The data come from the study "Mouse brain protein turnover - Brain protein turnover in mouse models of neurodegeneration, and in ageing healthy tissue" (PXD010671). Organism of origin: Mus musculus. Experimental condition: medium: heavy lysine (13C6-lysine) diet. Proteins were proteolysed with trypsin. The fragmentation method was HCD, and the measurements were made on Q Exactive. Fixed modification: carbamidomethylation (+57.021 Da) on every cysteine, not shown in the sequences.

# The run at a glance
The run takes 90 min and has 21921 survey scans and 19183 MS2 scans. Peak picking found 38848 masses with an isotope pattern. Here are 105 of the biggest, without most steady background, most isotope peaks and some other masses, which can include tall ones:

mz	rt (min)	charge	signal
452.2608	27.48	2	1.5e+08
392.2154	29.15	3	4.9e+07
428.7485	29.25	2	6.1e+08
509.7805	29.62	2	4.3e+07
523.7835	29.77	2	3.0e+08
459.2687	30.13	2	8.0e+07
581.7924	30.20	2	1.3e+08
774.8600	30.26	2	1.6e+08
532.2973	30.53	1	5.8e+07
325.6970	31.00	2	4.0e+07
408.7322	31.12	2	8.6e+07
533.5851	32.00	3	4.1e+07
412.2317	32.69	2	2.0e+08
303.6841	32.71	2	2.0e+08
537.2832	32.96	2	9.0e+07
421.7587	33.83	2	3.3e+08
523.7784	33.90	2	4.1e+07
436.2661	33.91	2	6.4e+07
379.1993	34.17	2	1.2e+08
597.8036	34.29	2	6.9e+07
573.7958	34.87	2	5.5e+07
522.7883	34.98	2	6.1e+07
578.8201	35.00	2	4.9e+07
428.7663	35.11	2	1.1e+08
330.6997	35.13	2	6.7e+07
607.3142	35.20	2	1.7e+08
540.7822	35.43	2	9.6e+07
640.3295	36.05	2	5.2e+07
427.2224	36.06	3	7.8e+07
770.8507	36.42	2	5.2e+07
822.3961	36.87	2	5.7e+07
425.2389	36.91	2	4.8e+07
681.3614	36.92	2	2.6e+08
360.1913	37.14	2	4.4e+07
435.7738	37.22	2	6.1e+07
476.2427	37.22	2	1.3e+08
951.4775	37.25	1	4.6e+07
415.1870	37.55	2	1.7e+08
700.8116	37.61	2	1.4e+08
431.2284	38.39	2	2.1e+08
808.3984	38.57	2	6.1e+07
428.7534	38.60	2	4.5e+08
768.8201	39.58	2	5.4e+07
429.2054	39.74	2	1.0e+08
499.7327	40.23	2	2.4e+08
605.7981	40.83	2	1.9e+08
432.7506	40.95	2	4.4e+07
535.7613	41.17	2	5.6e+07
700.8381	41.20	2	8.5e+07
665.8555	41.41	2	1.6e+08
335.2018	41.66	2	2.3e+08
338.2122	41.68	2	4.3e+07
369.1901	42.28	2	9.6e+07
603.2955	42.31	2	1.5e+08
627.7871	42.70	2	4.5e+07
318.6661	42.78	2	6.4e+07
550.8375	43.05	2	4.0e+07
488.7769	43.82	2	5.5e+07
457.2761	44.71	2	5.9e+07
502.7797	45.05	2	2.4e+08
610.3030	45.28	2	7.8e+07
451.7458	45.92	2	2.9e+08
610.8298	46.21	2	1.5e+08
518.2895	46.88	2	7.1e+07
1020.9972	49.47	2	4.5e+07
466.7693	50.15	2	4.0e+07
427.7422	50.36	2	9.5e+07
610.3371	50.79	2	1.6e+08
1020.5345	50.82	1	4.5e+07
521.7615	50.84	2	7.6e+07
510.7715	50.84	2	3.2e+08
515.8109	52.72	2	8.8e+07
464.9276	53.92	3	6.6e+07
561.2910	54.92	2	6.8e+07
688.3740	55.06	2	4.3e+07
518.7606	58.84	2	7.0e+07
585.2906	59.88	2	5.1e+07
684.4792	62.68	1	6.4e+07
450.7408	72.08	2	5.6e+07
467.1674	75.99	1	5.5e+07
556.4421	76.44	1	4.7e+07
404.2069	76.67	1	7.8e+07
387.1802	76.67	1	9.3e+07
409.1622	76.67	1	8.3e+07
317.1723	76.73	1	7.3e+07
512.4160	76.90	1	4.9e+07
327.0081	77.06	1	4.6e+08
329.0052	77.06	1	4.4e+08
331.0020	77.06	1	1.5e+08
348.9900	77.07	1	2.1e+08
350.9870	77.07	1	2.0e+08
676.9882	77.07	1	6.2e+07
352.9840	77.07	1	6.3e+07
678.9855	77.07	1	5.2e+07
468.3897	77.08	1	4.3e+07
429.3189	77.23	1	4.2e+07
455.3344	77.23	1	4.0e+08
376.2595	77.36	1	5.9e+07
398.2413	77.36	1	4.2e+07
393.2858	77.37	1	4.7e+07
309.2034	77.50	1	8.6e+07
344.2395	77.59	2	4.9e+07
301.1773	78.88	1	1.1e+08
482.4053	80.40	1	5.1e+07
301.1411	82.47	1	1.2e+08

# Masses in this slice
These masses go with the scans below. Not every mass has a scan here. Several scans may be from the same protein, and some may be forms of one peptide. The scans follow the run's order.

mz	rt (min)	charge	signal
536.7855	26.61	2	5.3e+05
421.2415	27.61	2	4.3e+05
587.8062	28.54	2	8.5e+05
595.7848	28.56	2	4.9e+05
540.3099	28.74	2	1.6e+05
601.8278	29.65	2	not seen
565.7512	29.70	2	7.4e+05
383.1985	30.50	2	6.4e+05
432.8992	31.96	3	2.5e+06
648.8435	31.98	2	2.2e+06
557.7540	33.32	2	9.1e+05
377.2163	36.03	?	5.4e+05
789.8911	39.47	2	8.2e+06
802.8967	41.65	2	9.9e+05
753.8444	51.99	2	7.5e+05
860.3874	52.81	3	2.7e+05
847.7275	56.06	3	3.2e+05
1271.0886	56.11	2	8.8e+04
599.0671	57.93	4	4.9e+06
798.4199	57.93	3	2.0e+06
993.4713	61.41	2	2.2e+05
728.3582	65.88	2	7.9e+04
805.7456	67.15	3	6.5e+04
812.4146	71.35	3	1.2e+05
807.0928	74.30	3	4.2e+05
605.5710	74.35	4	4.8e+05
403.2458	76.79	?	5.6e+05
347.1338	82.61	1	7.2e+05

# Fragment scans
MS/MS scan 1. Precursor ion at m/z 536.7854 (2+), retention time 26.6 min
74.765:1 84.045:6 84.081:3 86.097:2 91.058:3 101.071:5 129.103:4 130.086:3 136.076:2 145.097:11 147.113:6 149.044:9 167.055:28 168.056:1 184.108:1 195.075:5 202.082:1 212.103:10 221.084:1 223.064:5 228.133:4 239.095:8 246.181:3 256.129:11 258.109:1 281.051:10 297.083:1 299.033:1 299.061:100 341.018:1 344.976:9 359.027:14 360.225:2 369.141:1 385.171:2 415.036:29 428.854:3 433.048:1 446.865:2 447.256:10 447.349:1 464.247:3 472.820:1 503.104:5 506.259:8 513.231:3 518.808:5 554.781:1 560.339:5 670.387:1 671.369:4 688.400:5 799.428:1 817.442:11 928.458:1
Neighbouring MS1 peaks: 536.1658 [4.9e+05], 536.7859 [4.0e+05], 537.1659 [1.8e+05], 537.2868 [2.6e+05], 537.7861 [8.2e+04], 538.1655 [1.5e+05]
Fragment annotation:
* 147.113 = y1
* 246.181 = y2
* 360.225 = y3
* 447.256 = y4
* 560.339 = y5
* 688.400 = y6
* 817.442 = y7
* 256.129 = b2
* 385.171 = b3
* 513.231 = b4
* 129.103 = y1-H2O
* 130.086 = y1-NH3
* 670.387 = y6-H2O
* 671.369 = y6-NH3
* 799.428 = y7-H2O
* 464.247 = y8-H2O^2
* 228.133 = a2
* 84.045 = imm E-H2O
* 84.081 = imm K-NH3
* 86.097 = imm L/I
* 101.071 = imm Q
Best hit: [+26.0157]-TQEQISNVK (strong, 90%)

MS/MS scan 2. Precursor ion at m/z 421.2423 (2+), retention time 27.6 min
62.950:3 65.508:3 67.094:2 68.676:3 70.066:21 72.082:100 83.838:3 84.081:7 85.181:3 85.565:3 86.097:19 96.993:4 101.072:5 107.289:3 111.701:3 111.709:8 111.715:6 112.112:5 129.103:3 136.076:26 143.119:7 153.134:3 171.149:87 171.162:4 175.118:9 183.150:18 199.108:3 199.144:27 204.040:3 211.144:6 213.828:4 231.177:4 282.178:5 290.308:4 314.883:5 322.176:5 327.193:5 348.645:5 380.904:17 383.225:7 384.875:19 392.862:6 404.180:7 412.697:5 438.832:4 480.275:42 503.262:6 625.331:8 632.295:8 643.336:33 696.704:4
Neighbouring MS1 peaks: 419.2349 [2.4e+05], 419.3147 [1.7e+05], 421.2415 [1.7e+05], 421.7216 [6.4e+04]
Fragment annotation:
* 153.134 = y1
* 282.178 = y2
* 383.225 = y3
* 480.275 = y4
* 643.336 = y5
* 322.176 = y5^2
* 199.144 = b2
* 625.331 = y5-H2O
* 171.149 = a2
* 199.108 = internal PT
* 70.066 = imm P
* 72.082 = imm V
* 136.076 = imm Y
Best hit: VVYPTEK[+6.0201] (very strong, 98%)

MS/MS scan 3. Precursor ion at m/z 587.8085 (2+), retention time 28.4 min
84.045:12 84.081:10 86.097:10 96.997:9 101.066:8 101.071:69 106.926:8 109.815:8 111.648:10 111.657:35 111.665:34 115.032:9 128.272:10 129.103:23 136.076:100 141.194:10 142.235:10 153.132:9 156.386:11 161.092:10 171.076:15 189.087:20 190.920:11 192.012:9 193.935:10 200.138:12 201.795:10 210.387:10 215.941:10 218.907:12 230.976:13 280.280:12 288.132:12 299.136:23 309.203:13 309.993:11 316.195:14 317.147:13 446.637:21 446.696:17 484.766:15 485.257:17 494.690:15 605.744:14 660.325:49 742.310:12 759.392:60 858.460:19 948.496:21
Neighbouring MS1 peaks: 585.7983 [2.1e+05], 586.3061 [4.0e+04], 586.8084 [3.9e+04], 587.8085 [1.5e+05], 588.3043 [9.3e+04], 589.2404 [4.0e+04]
Fragment annotation:
* 153.132 = y1
* 316.195 = y2
* 660.325 = y6
* 759.392 = y7
* 858.460 = y8
* 189.087 = b2
* 317.147 = b3
* 484.766 = y9-H2O^2
* 485.257 = y9-NH3^2
* 171.076 = b2-H2O
* 299.136 = b3-H2O
* 161.092 = a2
* 84.045 = imm Q-NH3
* 101.071 = imm Q
* 136.076 = imm Y
Best hit: STQVVSDAAYK[+6.0201] (very strong, 99%)

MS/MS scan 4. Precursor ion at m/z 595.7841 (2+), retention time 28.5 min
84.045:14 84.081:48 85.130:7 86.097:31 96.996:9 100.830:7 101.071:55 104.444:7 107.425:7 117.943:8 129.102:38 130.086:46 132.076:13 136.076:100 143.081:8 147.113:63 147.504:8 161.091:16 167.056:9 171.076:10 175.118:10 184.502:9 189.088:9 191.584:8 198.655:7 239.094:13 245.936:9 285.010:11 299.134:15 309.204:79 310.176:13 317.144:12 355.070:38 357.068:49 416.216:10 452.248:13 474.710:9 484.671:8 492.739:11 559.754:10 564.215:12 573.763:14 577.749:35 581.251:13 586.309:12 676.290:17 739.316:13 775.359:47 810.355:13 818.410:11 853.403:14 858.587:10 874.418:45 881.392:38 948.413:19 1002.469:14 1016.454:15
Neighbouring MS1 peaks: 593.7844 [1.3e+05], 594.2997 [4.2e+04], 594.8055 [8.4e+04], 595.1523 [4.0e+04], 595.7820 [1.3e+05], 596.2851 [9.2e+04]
Compared with scan 3, the neutral mass is about 15.95 Da heavier. The peaks in common include that scan's b2 and b3. Shifted by that mass: scan 3's y6 to 676.290, y7 to 775.359, y8 to 874.418.
Fragment annotation:
* 147.113 = y1
* 310.176 = y2
* 452.248 = y4
* 676.290 = y6
* 775.359 = y7
* 874.418 = y8
* 1002.469 = y9
* 189.088 = b2
* 317.144 = b3
* 416.216 = b4
* 739.316 = b7
* 810.355 = b8
* 881.392 = b9
* 129.102 = y1-H2O
* 130.086 = y1-NH3
* 492.739 = y9-H2O^2
* 171.076 = b2-H2O
* 299.134 = b3-H2O
* 161.091 = a2
* 853.403 = a9
* 143.081 = internal AA
* 84.045 = imm Q-NH3
* 84.081 = imm K-NH3
* 101.071 = imm Q
* 136.076 = imm Y
Best hit: STQVVSDAAYK with a sodium ion in place of a proton (+21.982 Da); the site is not settled (strong, 90%)

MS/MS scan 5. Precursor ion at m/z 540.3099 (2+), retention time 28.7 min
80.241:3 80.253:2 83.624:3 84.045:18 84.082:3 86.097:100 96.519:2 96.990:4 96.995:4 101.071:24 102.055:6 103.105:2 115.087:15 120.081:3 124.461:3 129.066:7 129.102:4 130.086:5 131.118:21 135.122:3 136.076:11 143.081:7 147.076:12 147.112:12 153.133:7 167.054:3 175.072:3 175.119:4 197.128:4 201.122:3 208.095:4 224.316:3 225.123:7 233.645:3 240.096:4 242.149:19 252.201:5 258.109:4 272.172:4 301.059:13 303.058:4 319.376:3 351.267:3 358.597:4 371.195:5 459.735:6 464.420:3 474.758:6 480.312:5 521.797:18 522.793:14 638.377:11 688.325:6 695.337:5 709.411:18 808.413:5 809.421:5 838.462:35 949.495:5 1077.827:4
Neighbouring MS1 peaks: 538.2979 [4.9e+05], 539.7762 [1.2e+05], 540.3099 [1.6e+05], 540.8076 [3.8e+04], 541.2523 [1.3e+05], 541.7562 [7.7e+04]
Fragment annotation:
* 153.133 = y1
* 252.201 = y2
* 351.267 = y3
* 480.312 = y4
* 638.377 = y6
* 709.411 = y7
* 838.462 = y8
* 242.149 = b2
* 371.195 = b3
* 135.122 = y1-H2O
* 949.495 = y9-NH3
* 474.758 = y9-H2O^2
* 225.123 = b2-NH3
* 129.066 = internal AG
* 240.096 = internal QE-H2O
* 258.109 = internal QE
* 84.045 = imm E-H2O
* 86.097 = imm L/I
* 101.071 = imm Q
* 102.055 = imm E
Best hit: IQEAGTEVVK[+6.0201] (very strong, 99%)

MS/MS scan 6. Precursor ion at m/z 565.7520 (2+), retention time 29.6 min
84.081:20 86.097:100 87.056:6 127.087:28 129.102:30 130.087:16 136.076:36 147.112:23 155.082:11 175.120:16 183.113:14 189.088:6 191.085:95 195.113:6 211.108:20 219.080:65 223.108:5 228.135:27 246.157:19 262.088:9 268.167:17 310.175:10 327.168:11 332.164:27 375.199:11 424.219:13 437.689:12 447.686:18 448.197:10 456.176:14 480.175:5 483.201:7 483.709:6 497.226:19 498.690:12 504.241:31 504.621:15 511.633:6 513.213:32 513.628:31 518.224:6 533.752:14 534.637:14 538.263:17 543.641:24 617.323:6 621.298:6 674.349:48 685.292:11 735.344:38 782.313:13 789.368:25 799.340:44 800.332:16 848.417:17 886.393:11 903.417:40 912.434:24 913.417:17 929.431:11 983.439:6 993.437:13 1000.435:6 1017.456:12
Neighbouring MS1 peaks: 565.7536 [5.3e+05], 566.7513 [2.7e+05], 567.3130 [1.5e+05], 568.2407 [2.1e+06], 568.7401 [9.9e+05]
Fragment annotation:
* 147.112 = y1
* 310.175 = y2
* 424.219 = y3
* 538.263 = y4
* 685.292 = y5
* 799.340 = y6
* 912.434 = y7
* 219.080 = b2
* 332.164 = b3
* 129.102 = y1-H2O
* 130.087 = y1-NH3
* 621.298 = y5-CH4SO
* 735.344 = y6-CH4SO
* 782.313 = y6-NH3
* 448.197 = y7-NH3^2
* 155.082 = b2-CH4SO
* 268.167 = b3-CH4SO
* 191.085 = a2
* 533.752 = parent-CH4SO^2
* 84.081 = imm K-NH3
* 86.097 = imm L/I
* 87.056 = imm N
* 136.076 = imm Y
Best hit: M[+15.9949]ALNM[+15.9949]NNYK (very strong, 99%)

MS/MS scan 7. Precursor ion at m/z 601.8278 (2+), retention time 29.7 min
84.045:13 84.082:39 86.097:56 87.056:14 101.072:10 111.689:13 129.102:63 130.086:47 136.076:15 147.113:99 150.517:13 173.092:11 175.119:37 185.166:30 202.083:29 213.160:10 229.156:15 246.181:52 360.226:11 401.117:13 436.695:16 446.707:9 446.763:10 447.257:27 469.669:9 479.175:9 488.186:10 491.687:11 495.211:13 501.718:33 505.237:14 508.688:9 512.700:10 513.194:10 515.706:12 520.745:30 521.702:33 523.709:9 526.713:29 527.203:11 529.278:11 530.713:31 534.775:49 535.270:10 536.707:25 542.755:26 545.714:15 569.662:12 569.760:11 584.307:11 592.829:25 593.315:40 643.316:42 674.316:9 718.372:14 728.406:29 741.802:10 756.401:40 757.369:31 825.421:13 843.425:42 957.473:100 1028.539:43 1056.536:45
Compared with scan 1, this peptide measures about 130.08 Da heavier. Recurring here: scan 1's y1, y2, y3 and y4. Shifted by that mass: that scan's b4 to 643.316 (b5 here).
Fragment annotation:
* 147.113 = y1
* 246.181 = y2
* 360.226 = y3
* 447.257 = y4
* 643.316 = b5
* 756.401 = b6
* 843.425 = b7
* 957.473 = b8
* 1056.536 = b9
* 129.102 = y1-H2O
* 130.086 = y1-NH3
* 229.156 = y2-NH3
* 1028.539 = y9-H2O
* 825.421 = b7-H2O
* 728.406 = a6
* 592.829 = parent-H2O^2
* 593.315 = parent-NH3^2
* 202.083 = internal SN
* 84.045 = imm E-H2O
* 84.082 = imm K-NH3
* 86.097 = imm L/I
* 87.056 = imm N
* 101.072 = imm Q
Best hit: RTQEQISNVK (very strong, 99%)

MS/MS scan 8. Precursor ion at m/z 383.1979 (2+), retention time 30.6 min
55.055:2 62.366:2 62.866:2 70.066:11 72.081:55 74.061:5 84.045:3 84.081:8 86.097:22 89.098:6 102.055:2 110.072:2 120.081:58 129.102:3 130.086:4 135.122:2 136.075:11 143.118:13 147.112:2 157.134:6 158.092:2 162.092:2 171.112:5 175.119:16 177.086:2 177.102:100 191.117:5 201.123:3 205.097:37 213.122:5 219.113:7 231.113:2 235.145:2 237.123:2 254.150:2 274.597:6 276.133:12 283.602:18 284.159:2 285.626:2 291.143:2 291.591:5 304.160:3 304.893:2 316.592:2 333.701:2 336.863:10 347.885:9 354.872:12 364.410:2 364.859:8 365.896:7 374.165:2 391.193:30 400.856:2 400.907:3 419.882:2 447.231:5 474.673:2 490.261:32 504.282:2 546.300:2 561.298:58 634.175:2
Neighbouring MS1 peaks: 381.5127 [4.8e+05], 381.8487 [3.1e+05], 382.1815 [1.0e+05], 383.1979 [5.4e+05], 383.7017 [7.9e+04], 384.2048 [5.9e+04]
Fragment annotation:
* 175.119 = y1
* 304.160 = y2
* 391.193 = y3
* 490.261 = y4
* 561.298 = y5
* 205.097 = b2
* 276.133 = b3
* 158.092 = y1-NH3
* 374.165 = y3-NH3
* 237.123 = y4-NH3^2
* 177.102 = a2
* 143.118 = internal AV-CO
* 171.112 = internal AV
* 191.117 = internal FA-CO
* 219.113 = internal FA
* 72.081 = imm V
* 84.045 = imm E-H2O
* 102.055 = imm E
* 120.081 = imm F
Best hit: GFAVSER (very strong, 98%)

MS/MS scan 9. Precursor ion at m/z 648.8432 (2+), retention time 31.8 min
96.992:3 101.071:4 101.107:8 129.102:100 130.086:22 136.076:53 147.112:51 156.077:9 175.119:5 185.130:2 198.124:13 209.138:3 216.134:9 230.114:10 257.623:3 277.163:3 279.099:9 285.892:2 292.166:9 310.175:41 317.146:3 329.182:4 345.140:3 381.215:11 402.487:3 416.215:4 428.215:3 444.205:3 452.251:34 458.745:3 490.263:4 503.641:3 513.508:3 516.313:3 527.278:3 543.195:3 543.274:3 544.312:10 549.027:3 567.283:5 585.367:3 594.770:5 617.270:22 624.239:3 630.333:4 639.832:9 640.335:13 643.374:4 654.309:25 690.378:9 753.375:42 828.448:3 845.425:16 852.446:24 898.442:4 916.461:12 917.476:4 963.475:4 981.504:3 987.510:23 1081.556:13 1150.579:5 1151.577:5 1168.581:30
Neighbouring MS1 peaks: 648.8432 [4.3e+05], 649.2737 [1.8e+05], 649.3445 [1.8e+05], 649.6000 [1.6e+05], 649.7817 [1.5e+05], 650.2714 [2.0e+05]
Against scan 4, this peptide measures about 106.12 Da heavier. Recurring here: that scan's y1, y2 and y4. Shifted by that mass: scan 4's b7 to 845.425 (b8 here), b8 to 916.461 (b9 here), b9 to 987.510 (b10 here).
Fragment annotation:
* 147.112 = y1
* 310.175 = y2
* 381.215 = y3
* 452.251 = y4
* 567.283 = y5
* 654.309 = y6
* 753.375 = y7
* 852.446 = y8
* 1081.556 = y10
* 1168.581 = y11
* 216.134 = b2
* 544.312 = b5
* 643.374 = b6
* 845.425 = b8
* 916.461 = b9
* 458.745 = b9^2
* 987.510 = b10
* 1150.579 = b11
* 129.102 = y1-H2O
* 130.086 = y1-NH3
* 292.166 = y2-H2O
* 963.475 = y9-NH3
* 1151.577 = y11-NH3
* 198.124 = b2-H2O
* 428.215 = b4-NH3
* 527.278 = b5-NH3
* 101.107 = a1
* 516.313 = a5
* 639.832 = parent-H2O^2
* 640.335 = parent-NH3^2
* 230.114 = internal TQ
* 317.146 = internal STQ
* 329.182 = internal TQV
* 345.140 = internal SDAA
* 416.215 = internal STQV
* 101.071 = imm Q
* 136.076 = imm Y
Best hit: KSTQVVSDAAYK (very strong, 99%)

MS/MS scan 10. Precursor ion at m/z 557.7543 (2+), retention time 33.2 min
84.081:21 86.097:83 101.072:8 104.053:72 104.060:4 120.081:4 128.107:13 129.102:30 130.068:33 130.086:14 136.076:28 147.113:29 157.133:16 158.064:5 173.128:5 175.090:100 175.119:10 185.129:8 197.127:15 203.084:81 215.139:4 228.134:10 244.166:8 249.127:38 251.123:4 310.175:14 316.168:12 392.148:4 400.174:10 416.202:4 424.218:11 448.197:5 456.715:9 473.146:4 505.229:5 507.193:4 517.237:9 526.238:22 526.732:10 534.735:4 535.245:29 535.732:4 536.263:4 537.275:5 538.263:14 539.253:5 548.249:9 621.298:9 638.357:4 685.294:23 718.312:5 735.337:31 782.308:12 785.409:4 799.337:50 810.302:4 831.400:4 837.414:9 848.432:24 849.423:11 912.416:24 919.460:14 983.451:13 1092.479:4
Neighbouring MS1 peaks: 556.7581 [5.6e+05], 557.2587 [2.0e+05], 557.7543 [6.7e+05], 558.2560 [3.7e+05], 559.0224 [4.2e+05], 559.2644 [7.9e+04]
Against scan 6, the neutral mass is about 16.00 Da lighter. Shared peaks include that scan's y1, y2, y3, y4, y5, y6 and y7. Moved by the same mass: that scan's b2 to 203.084, b3 to 316.168.
Fragment annotation:
* 147.113 = y1
* 310.175 = y2
* 424.218 = y3
* 538.263 = y4
* 685.294 = y5
* 799.337 = y6
* 400.174 = y6^2
* 912.416 = y7
* 456.715 = y7^2
* 983.451 = y8
* 203.084 = b2
* 316.168 = b3
* 129.102 = y1-H2O
* 130.086 = y1-NH3
* 621.298 = y5-CH4SO
* 735.337 = y6-CH4SO
* 782.308 = y6-NH3
* 448.197 = y7-NH3^2
* 919.460 = y8-CH4SO
* 175.090 = a2
* 157.133 = internal AL-CO
* 185.129 = internal AL
* 228.134 = internal LN
* 84.081 = imm K-NH3
* 86.097 = imm L/I
* 104.053 = imm M
* 136.076 = imm Y
Best hit: MALNM[+15.9949]NNYK (very strong, 99%)

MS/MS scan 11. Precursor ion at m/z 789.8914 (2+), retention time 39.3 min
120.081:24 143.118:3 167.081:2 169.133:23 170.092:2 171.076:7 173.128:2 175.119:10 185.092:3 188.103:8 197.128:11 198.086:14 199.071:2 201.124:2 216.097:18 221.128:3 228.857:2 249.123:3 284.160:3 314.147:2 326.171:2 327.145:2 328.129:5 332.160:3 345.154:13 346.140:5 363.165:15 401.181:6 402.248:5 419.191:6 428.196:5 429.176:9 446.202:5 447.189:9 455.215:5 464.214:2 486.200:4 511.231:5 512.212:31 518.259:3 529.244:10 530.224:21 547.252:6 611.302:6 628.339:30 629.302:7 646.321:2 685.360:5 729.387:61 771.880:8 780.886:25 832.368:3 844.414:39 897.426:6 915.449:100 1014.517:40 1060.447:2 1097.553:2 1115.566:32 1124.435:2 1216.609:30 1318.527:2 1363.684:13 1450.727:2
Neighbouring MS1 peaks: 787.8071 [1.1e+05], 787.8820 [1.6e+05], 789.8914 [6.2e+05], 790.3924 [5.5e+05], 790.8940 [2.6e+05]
Fragment annotation:
* 175.119 = y1
* 402.248 = y3
* 628.339 = y5
* 729.387 = y6
* 844.414 = y7
* 915.449 = y8
* 1014.517 = y9
* 1115.566 = y10
* 1216.609 = y11
* 1363.684 = y12
* 1450.727 = y13
* 216.097 = b2
* 363.165 = b3
* 464.214 = b4
* 1097.553 = y10-H2O
* 198.086 = b2-H2O
* 199.071 = b2-NH3
* 345.154 = b3-H2O
* 346.140 = b3-NH3
* 446.202 = b4-H2O
* 447.189 = b4-NH3
* 547.252 = b5-H2O
* 646.321 = b6-H2O
* 188.103 = a2
* 780.886 = parent-H2O^2
* 173.128 = internal TV-CO
* 201.124 = internal TV
* 221.128 = internal FT-CO
* 249.123 = internal FT
* 120.081 = imm F
Best hit: QSFTTVADTPENLR (very strong, 99%)

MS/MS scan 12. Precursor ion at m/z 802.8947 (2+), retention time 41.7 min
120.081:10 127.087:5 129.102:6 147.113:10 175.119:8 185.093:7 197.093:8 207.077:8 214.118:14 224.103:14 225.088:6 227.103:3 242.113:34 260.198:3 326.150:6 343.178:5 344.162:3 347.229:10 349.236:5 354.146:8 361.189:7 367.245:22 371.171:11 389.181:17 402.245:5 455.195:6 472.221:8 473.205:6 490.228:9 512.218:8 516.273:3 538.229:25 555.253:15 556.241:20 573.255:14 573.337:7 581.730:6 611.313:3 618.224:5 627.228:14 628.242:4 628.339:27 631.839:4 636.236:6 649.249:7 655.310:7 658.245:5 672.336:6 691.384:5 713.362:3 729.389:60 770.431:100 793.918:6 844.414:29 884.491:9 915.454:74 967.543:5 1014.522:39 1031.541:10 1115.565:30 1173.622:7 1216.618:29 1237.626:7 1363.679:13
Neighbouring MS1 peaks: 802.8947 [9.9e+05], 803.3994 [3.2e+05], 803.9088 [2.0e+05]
Compared with scan 11, the neutral mass is about 26.01 Da heavier. Shared peaks include scan 11's y5, y6, y7, y8, y9, y10, y11 and y12. Shifted by that mass: scan 11's b3 to 389.181, b4 to 490.228.
Fragment annotation:
* 175.119 = y1
* 402.245 = y3
* 628.339 = y5
* 729.389 = y6
* 844.414 = y7
* 915.454 = y8
* 1014.522 = y9
* 1115.565 = y10
* 1216.618 = y11
* 1363.679 = y12
* 242.113 = b2
* 389.181 = b3
* 490.228 = b4
* 611.313 = y5-NH3
* 224.103 = b2-H2O
* 225.088 = b2-NH3
* 371.171 = b3-H2O
* 472.221 = b4-H2O
* 473.205 = b4-NH3
* 672.336 = b6-H2O
* 127.087 = a1
* 214.118 = a2
* 361.189 = a3
* 227.103 = internal PE
* 120.081 = imm F
Best hit: [+26.0157]-QSFTTVADTPENLR (strong, 90%)

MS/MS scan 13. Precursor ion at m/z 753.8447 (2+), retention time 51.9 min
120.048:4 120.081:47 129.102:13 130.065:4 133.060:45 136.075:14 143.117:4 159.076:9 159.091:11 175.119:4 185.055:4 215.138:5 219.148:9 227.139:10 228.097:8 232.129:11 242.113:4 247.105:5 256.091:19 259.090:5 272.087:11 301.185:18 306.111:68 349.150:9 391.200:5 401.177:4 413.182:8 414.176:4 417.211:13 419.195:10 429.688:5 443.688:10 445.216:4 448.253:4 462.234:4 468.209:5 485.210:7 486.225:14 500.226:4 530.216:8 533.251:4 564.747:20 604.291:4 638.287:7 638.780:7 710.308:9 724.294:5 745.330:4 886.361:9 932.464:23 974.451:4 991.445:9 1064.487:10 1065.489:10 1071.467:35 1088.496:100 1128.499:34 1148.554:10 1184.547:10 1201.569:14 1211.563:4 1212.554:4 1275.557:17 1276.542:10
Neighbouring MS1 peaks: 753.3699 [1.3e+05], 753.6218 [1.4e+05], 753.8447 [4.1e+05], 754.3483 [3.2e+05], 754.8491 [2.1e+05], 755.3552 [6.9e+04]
Fragment annotation:
* 133.060 = y1
* 232.129 = y2
* 530.216 = y4
* 991.445 = y8
* 1088.496 = y9
* 1201.569 = y10
* 159.076 = b2
* 306.111 = b3
* 419.195 = b4
* 1128.499 = b10
* 1275.557 = b11
* 1071.467 = y9-NH3
* 1184.547 = y10-NH3
* 242.113 = b3-CH4SO
* 1211.563 = b11-CH4SO
* 391.200 = a4
* 745.330 = parent-NH3^2
* 349.150 = internal ANY
* 462.234 = internal ANYI
* 710.308 = internal PANYIE[+21.9819]
* 120.081 = imm F
* 136.075 = imm Y
Best hit: TGM[+15.9949]LPANYIEFVN + a sodium ion in place of a proton (+21.982 Da) (site open) (strong, 90%)

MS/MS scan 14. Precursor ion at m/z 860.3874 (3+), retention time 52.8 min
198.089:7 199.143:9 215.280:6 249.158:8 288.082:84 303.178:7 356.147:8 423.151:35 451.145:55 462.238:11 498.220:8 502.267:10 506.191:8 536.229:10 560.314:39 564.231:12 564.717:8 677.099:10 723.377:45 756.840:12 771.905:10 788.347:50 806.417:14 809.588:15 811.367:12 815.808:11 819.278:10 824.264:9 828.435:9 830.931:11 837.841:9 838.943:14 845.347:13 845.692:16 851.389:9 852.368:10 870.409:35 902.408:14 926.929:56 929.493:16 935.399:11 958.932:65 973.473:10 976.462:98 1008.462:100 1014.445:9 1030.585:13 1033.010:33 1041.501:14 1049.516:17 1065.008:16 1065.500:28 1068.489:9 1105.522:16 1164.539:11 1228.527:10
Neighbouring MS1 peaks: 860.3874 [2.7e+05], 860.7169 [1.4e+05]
Fragment annotation:
* 303.178 = y2
* 560.314 = y5
* 723.377 = y6
* 870.409 = y7
* 1228.527 = y10
* 788.347 = y13^2
* 852.368 = y14^2
* 958.932 = y16^2
* 1008.462 = y17^2
* 1065.008 = y18^2
* 288.082 = b3
* 451.145 = b4
* 564.231 = b5
* 806.417 = y7-CH4SO
* 1049.516 = y9-CH4SO
* 1164.539 = y10-CH4SO
* 926.929 = y16-CH4SO^2
* 976.462 = y17-CH4SO^2
* 1033.010 = y18-CH4SO^2
* 423.151 = a4
Best hit: DGDYIVNVQPIDDGWM[+15.9949]YGTVQR, carrying a sodium ion in place of a proton (+21.982 Da) at an undetermined site (strong, 90%)

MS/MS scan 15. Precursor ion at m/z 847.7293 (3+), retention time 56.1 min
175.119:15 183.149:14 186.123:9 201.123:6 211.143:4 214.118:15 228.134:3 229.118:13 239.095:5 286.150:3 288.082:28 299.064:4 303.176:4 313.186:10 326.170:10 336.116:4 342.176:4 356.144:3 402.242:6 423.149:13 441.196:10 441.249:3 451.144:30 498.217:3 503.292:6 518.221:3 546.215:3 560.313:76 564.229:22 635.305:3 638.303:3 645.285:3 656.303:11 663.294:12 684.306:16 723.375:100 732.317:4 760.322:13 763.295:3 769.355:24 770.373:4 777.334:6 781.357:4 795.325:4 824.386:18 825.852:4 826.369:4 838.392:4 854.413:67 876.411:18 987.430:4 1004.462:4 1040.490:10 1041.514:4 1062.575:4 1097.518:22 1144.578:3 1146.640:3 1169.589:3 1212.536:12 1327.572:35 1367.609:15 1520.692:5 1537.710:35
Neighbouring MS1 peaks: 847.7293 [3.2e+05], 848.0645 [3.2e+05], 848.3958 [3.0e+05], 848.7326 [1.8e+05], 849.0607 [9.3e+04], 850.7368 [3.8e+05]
Compared with scan 14, the neutral mass is about 37.97 Da lighter. Recurring here: that scan's b3, b4, b5, y2, y5 and y6. Shifted by that mass, divided by the ion's charge: scan 14's y13^2 to 769.355.
Fragment annotation:
* 175.119 = y1
* 303.176 = y2
* 402.242 = y3
* 503.292 = y4
* 560.313 = y5
* 723.375 = y6
* 854.413 = y7
* 1040.490 = y8
* 1097.518 = y9
* 1212.536 = y10
* 1327.572 = y11
* 1537.710 = y13
* 769.355 = y13^2
* 288.082 = b3
* 451.144 = b4
* 564.229 = b5
* 663.294 = b6
* 777.334 = b7
* 876.411 = b8
* 1004.462 = b9
* 286.150 = y2-NH3
* 1520.692 = y13-NH3
* 824.386 = y14-H2O^2
* 546.215 = b5-H2O
* 645.285 = b6-H2O
* 760.322 = b7-NH3
* 987.430 = b9-NH3
* 423.149 = a4
* 635.305 = a6
* 183.149 = internal PI-CO
* 186.123 = internal VN-CO
* 201.123 = internal TV
* 211.143 = internal PI
* 214.118 = internal VN
* 228.134 = internal VQ
* 229.118 = internal ID
* 313.186 = internal VNV
* 326.170 = internal PID
* 336.116 = internal GDY
* 342.176 = internal NVQ
* 441.196 = internal PIDD
* 498.217 = internal PIDDG
Best hit: DGDYIVNVQPIDDGWMYGTVQR (very strong, 99%)

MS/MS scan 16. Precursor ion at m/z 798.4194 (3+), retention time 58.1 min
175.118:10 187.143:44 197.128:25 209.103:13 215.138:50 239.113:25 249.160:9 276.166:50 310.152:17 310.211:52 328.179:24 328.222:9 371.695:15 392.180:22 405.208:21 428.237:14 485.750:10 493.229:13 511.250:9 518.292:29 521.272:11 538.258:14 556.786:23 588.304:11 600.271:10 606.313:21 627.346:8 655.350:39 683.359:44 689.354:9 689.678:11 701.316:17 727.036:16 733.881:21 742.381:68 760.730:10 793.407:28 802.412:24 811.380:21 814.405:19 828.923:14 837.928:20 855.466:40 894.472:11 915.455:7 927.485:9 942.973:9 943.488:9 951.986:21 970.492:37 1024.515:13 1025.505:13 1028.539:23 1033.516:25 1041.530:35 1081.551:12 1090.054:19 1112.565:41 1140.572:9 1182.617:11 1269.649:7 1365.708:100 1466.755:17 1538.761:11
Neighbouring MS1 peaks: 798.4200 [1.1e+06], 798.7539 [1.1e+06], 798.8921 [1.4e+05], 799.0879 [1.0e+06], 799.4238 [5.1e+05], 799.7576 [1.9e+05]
Fragment annotation:
* 175.118 = y1
* 276.166 = y2
* 405.208 = y3
* 518.292 = y4
* 655.350 = y5
* 328.179 = y5^2
* 742.381 = y6
* 371.695 = y6^2
* 855.466 = y7
* 428.237 = y7^2
* 970.492 = y8
* 485.750 = y8^2
* 1041.530 = y9
* 521.272 = y9^2
* 1112.565 = y10
* 556.786 = y10^2
* 1365.708 = y13
* 683.359 = y13^2
* 1466.755 = y14
* 733.881 = y14^2
* 802.412 = y15^2
* 837.928 = y16^2
* 894.472 = y17^2
* 951.986 = y18^2
* 1033.516 = y19^2
* 1090.054 = y20^2
* 727.036 = y20^3
* 1140.572 = y21^2
* 215.138 = b2
* 328.222 = b3
* 606.313 = b5
* 927.485 = b8
* 1028.539 = b9
* 1182.617 = b11
* 793.407 = y15-H2O^2
* 828.923 = y16-H2O^2
* 942.973 = y18-H2O^2
* 1081.551 = y20-NH3^2
* 197.128 = b2-H2O
* 310.211 = b3-H2O
* 588.304 = b5-H2O
* 187.143 = a2
* 209.103 = internal AH
* 239.113 = internal HT
* 310.152 = internal AHT
* 392.180 = internal LYD
* 493.229 = internal TLYD
* 511.250 = internal PGVAAD
Best hit: LTLYDIAHTPGVAADLSHIETR (very strong, 99%)

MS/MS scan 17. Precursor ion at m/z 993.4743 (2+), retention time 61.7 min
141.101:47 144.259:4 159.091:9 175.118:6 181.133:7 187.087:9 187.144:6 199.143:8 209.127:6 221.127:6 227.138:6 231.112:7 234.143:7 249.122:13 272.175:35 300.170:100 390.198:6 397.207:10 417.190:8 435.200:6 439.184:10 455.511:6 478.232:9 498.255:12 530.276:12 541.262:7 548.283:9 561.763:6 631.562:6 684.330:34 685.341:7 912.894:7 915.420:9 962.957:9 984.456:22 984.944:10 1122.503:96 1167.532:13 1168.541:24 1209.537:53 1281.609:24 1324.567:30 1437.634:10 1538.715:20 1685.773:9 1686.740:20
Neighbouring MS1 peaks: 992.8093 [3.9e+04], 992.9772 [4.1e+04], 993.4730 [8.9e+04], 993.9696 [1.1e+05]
Fragment annotation: no ion series assigned
Best hit: no reliable match

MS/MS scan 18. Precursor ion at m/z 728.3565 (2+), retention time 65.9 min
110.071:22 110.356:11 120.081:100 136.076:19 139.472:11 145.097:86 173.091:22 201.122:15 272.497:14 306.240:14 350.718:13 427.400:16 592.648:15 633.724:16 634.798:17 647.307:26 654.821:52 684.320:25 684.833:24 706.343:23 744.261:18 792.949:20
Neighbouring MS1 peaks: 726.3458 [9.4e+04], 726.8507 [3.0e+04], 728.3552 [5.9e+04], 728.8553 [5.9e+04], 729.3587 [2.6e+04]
Fragment annotation:
* 647.307 = y5
* 201.122 = b2
* 120.081 = imm F
Best hit: LSCAFKTENQTR picked at isotope +1 (weak, 55%); none of these (weak, 45%)

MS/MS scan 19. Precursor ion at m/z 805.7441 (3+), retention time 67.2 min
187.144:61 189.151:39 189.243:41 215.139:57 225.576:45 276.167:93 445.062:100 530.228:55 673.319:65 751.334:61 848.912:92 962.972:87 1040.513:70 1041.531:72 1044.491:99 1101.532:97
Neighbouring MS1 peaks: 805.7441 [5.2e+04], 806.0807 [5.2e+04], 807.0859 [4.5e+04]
Fragment annotation:
* 276.167 = y2
* 848.912 = y16^2
* 962.972 = y18^2
* 1044.491 = y19^2
* 215.139 = b2
* 187.144 = a2
Best hit: LTLYDIAHTPGVAADLSHIETR plus a sodium ion in place of a proton (+21.982 Da), site not determined (weak, 40%); none of these (weak, 60%)

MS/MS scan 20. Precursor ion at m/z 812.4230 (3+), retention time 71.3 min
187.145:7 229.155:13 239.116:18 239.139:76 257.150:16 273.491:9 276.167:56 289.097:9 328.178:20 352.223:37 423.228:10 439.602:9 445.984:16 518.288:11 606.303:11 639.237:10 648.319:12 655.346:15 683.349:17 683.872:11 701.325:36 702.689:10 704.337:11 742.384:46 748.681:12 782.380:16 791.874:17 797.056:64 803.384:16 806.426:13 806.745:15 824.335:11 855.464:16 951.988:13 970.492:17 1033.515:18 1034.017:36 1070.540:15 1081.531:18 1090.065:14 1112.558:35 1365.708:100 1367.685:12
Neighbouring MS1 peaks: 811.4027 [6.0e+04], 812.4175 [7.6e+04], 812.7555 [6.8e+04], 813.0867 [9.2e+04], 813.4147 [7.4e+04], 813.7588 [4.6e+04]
Compared with scan 16, the neutral mass is about 42.01 Da heavier. Recurring here: scan 16's y7, y8, y10, y13, y13^2, y18^2, y19^2 and y20^2. Moved by the same mass: that scan's b2 to 257.150, b5 to 648.319, b9 to 1070.540.
Fragment annotation:
* 276.167 = y2
* 518.288 = y4
* 655.346 = y5
* 328.178 = y5^2
* 742.384 = y6
* 855.464 = y7
* 970.492 = y8
* 1112.558 = y10
* 1365.708 = y13
* 683.349 = y13^2
* 951.988 = y18^2
* 1033.515 = y19^2
* 1090.065 = y20^2
* 257.150 = b2
* 648.319 = b5
* 1070.540 = b9
* 1081.531 = y20-NH3^2
* 239.139 = b2-H2O
* 352.223 = b3-H2O
* 229.155 = a2
* 806.426 = parent-H2O^3
* 806.745 = parent-NH3^3
* 1034.017 = y19^2 13C
Best hit: [+42.0106]-LTLYDIAHTPGVAADLSHIETR (strong, 90%)

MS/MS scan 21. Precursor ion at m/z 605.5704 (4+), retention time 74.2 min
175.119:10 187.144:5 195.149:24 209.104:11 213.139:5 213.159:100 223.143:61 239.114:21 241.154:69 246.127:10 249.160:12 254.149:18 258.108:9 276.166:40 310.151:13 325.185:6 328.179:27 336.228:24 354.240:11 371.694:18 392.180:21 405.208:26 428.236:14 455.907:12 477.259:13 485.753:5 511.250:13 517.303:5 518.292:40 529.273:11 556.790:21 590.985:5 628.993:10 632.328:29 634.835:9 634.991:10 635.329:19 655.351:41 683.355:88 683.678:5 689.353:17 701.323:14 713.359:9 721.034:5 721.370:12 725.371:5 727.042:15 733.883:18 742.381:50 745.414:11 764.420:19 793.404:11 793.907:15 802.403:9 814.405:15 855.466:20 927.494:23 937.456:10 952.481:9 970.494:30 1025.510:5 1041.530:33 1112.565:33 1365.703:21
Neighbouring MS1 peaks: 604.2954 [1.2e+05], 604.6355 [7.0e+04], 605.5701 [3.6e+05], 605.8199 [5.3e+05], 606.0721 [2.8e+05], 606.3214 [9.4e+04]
Against scan 16, this peptide measures about 26.02 Da heavier. Recurring here: that scan's y9, y10, y10^2, y13, y13^2, y14^2, y15^2 and y20^3. Moved by the same mass: scan 16's b2 to 241.154, b3 to 354.240, b5 to 632.328.
Fragment annotation:
* 175.119 = y1
* 276.166 = y2
* 405.208 = y3
* 518.292 = y4
* 655.351 = y5
* 328.179 = y5^2
* 742.381 = y6
* 371.694 = y6^2
* 855.466 = y7
* 428.236 = y7^2
* 970.494 = y8
* 485.753 = y8^2
* 1041.530 = y9
* 1112.565 = y10
* 556.790 = y10^2
* 634.835 = y12^2
* 1365.703 = y13
* 683.355 = y13^2
* 455.907 = y13^3
* 733.883 = y14^2
* 802.403 = y15^2
* 634.991 = y18^3
* 689.353 = y19^3
* 727.042 = y20^3
* 241.154 = b2
* 354.240 = b3
* 517.303 = b4
* 632.328 = b5
* 745.414 = b6
* 477.259 = b8^2
* 952.481 = y8-H2O
* 793.404 = y15-H2O^2
* 793.907 = y15-NH3^2
* 223.143 = b2-H2O
* 336.228 = b3-H2O
* 213.159 = a2
* 209.104 = internal AH
* 239.114 = internal HT
* 254.149 = internal PGV
* 258.108 = internal AAD
* 310.151 = internal AHT
* 325.185 = internal PGVA
* 392.180 = internal LYD
* 511.250 = internal PGVAAD
* 635.329 = y18^3 13C
Best hit: [+26.0157]-LTLYDIAHTPGVAADLSHIETR (strong, 90%)

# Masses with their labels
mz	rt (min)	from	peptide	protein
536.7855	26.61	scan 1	[+26.0157]-TQEQISNVK	Nebl
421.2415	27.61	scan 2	VVYPTEK[+6.0201]	Nebl
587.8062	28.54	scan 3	STQVVSDAAYK[+6.0201]	Nebl
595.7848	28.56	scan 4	STQVVSDAAYK with a sodium ion in place of a proton (+21.982 Da) (unlocalised)	Nebl
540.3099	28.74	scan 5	IQEAGTEVVK[+6.0201]	Mdh2
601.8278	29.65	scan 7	RTQEQISNVK	Nebl
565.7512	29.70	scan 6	M[+15.9949]ALNM[+15.9949]NNYK	Nebl
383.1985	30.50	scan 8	GFAVSER	Isoc1
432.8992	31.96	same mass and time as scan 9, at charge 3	KSTQVVSDAAYK	Nebl
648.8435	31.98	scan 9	KSTQVVSDAAYK	Nebl
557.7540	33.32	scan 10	MALNM[+15.9949]NNYK	Nebl
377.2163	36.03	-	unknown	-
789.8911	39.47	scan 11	QSFTTVADTPENLR	Nebl
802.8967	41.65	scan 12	[+26.0157]-QSFTTVADTPENLR	Nebl
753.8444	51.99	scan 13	TGM[+15.9949]LPANYIEFVN + a sodium ion in place of a proton (+21.982 Da) (site open)	Nebl
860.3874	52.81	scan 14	DGDYIVNVQPIDDGWM[+15.9949]YGTVQR with a sodium ion in place of a proton (+21.982 Da); the site is not settled	Nebl
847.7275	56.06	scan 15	DGDYIVNVQPIDDGWMYGTVQR	Nebl
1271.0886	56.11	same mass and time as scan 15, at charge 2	DGDYIVNVQPIDDGWMYGTVQR	Nebl
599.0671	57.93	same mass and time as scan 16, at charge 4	LTLYDIAHTPGVAADLSHIETR	Mdh2
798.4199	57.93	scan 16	LTLYDIAHTPGVAADLSHIETR	Mdh2
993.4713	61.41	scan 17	unknown	-
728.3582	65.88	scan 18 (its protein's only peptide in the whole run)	LSCAFKTENQTR picked at isotope +1 (uncertain)	Itgav, if the peptide is right (rests on one peptide)
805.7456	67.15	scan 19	LTLYDIAHTPGVAADLSHIETR with a sodium ion in place of a proton (+21.982 Da); the site is not settled (only a guess)	Mdh2, if the peptide is right
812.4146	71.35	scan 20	[+42.0106]-LTLYDIAHTPGVAADLSHIETR	Mdh2
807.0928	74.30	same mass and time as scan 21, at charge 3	[+26.0157]-LTLYDIAHTPGVAADLSHIETR	Mdh2
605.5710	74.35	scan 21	[+26.0157]-LTLYDIAHTPGVAADLSHIETR	Mdh2
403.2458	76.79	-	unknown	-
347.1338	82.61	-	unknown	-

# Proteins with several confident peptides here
- Scans 1, 2, 3, 4, 6, 7, 9, 10, 11, 12, 13, 14 and 15: 9 peptides of LIM zinc-binding domain-containing Nebulette (Nebl, Q9DC07). These scans cover residues 11-17, 37-45, 60-73, 112-121, 148-159, 233-254 and 258-270 of its 270 residues.
- Scans 5, 16, 20 and 21: 2 peptides of Malate dehydrogenase, mitochondrial (Mdh2, P08249). These scans cover residues 53-74 and 230-239 of its 338 residues. Scan 19 may belong here too.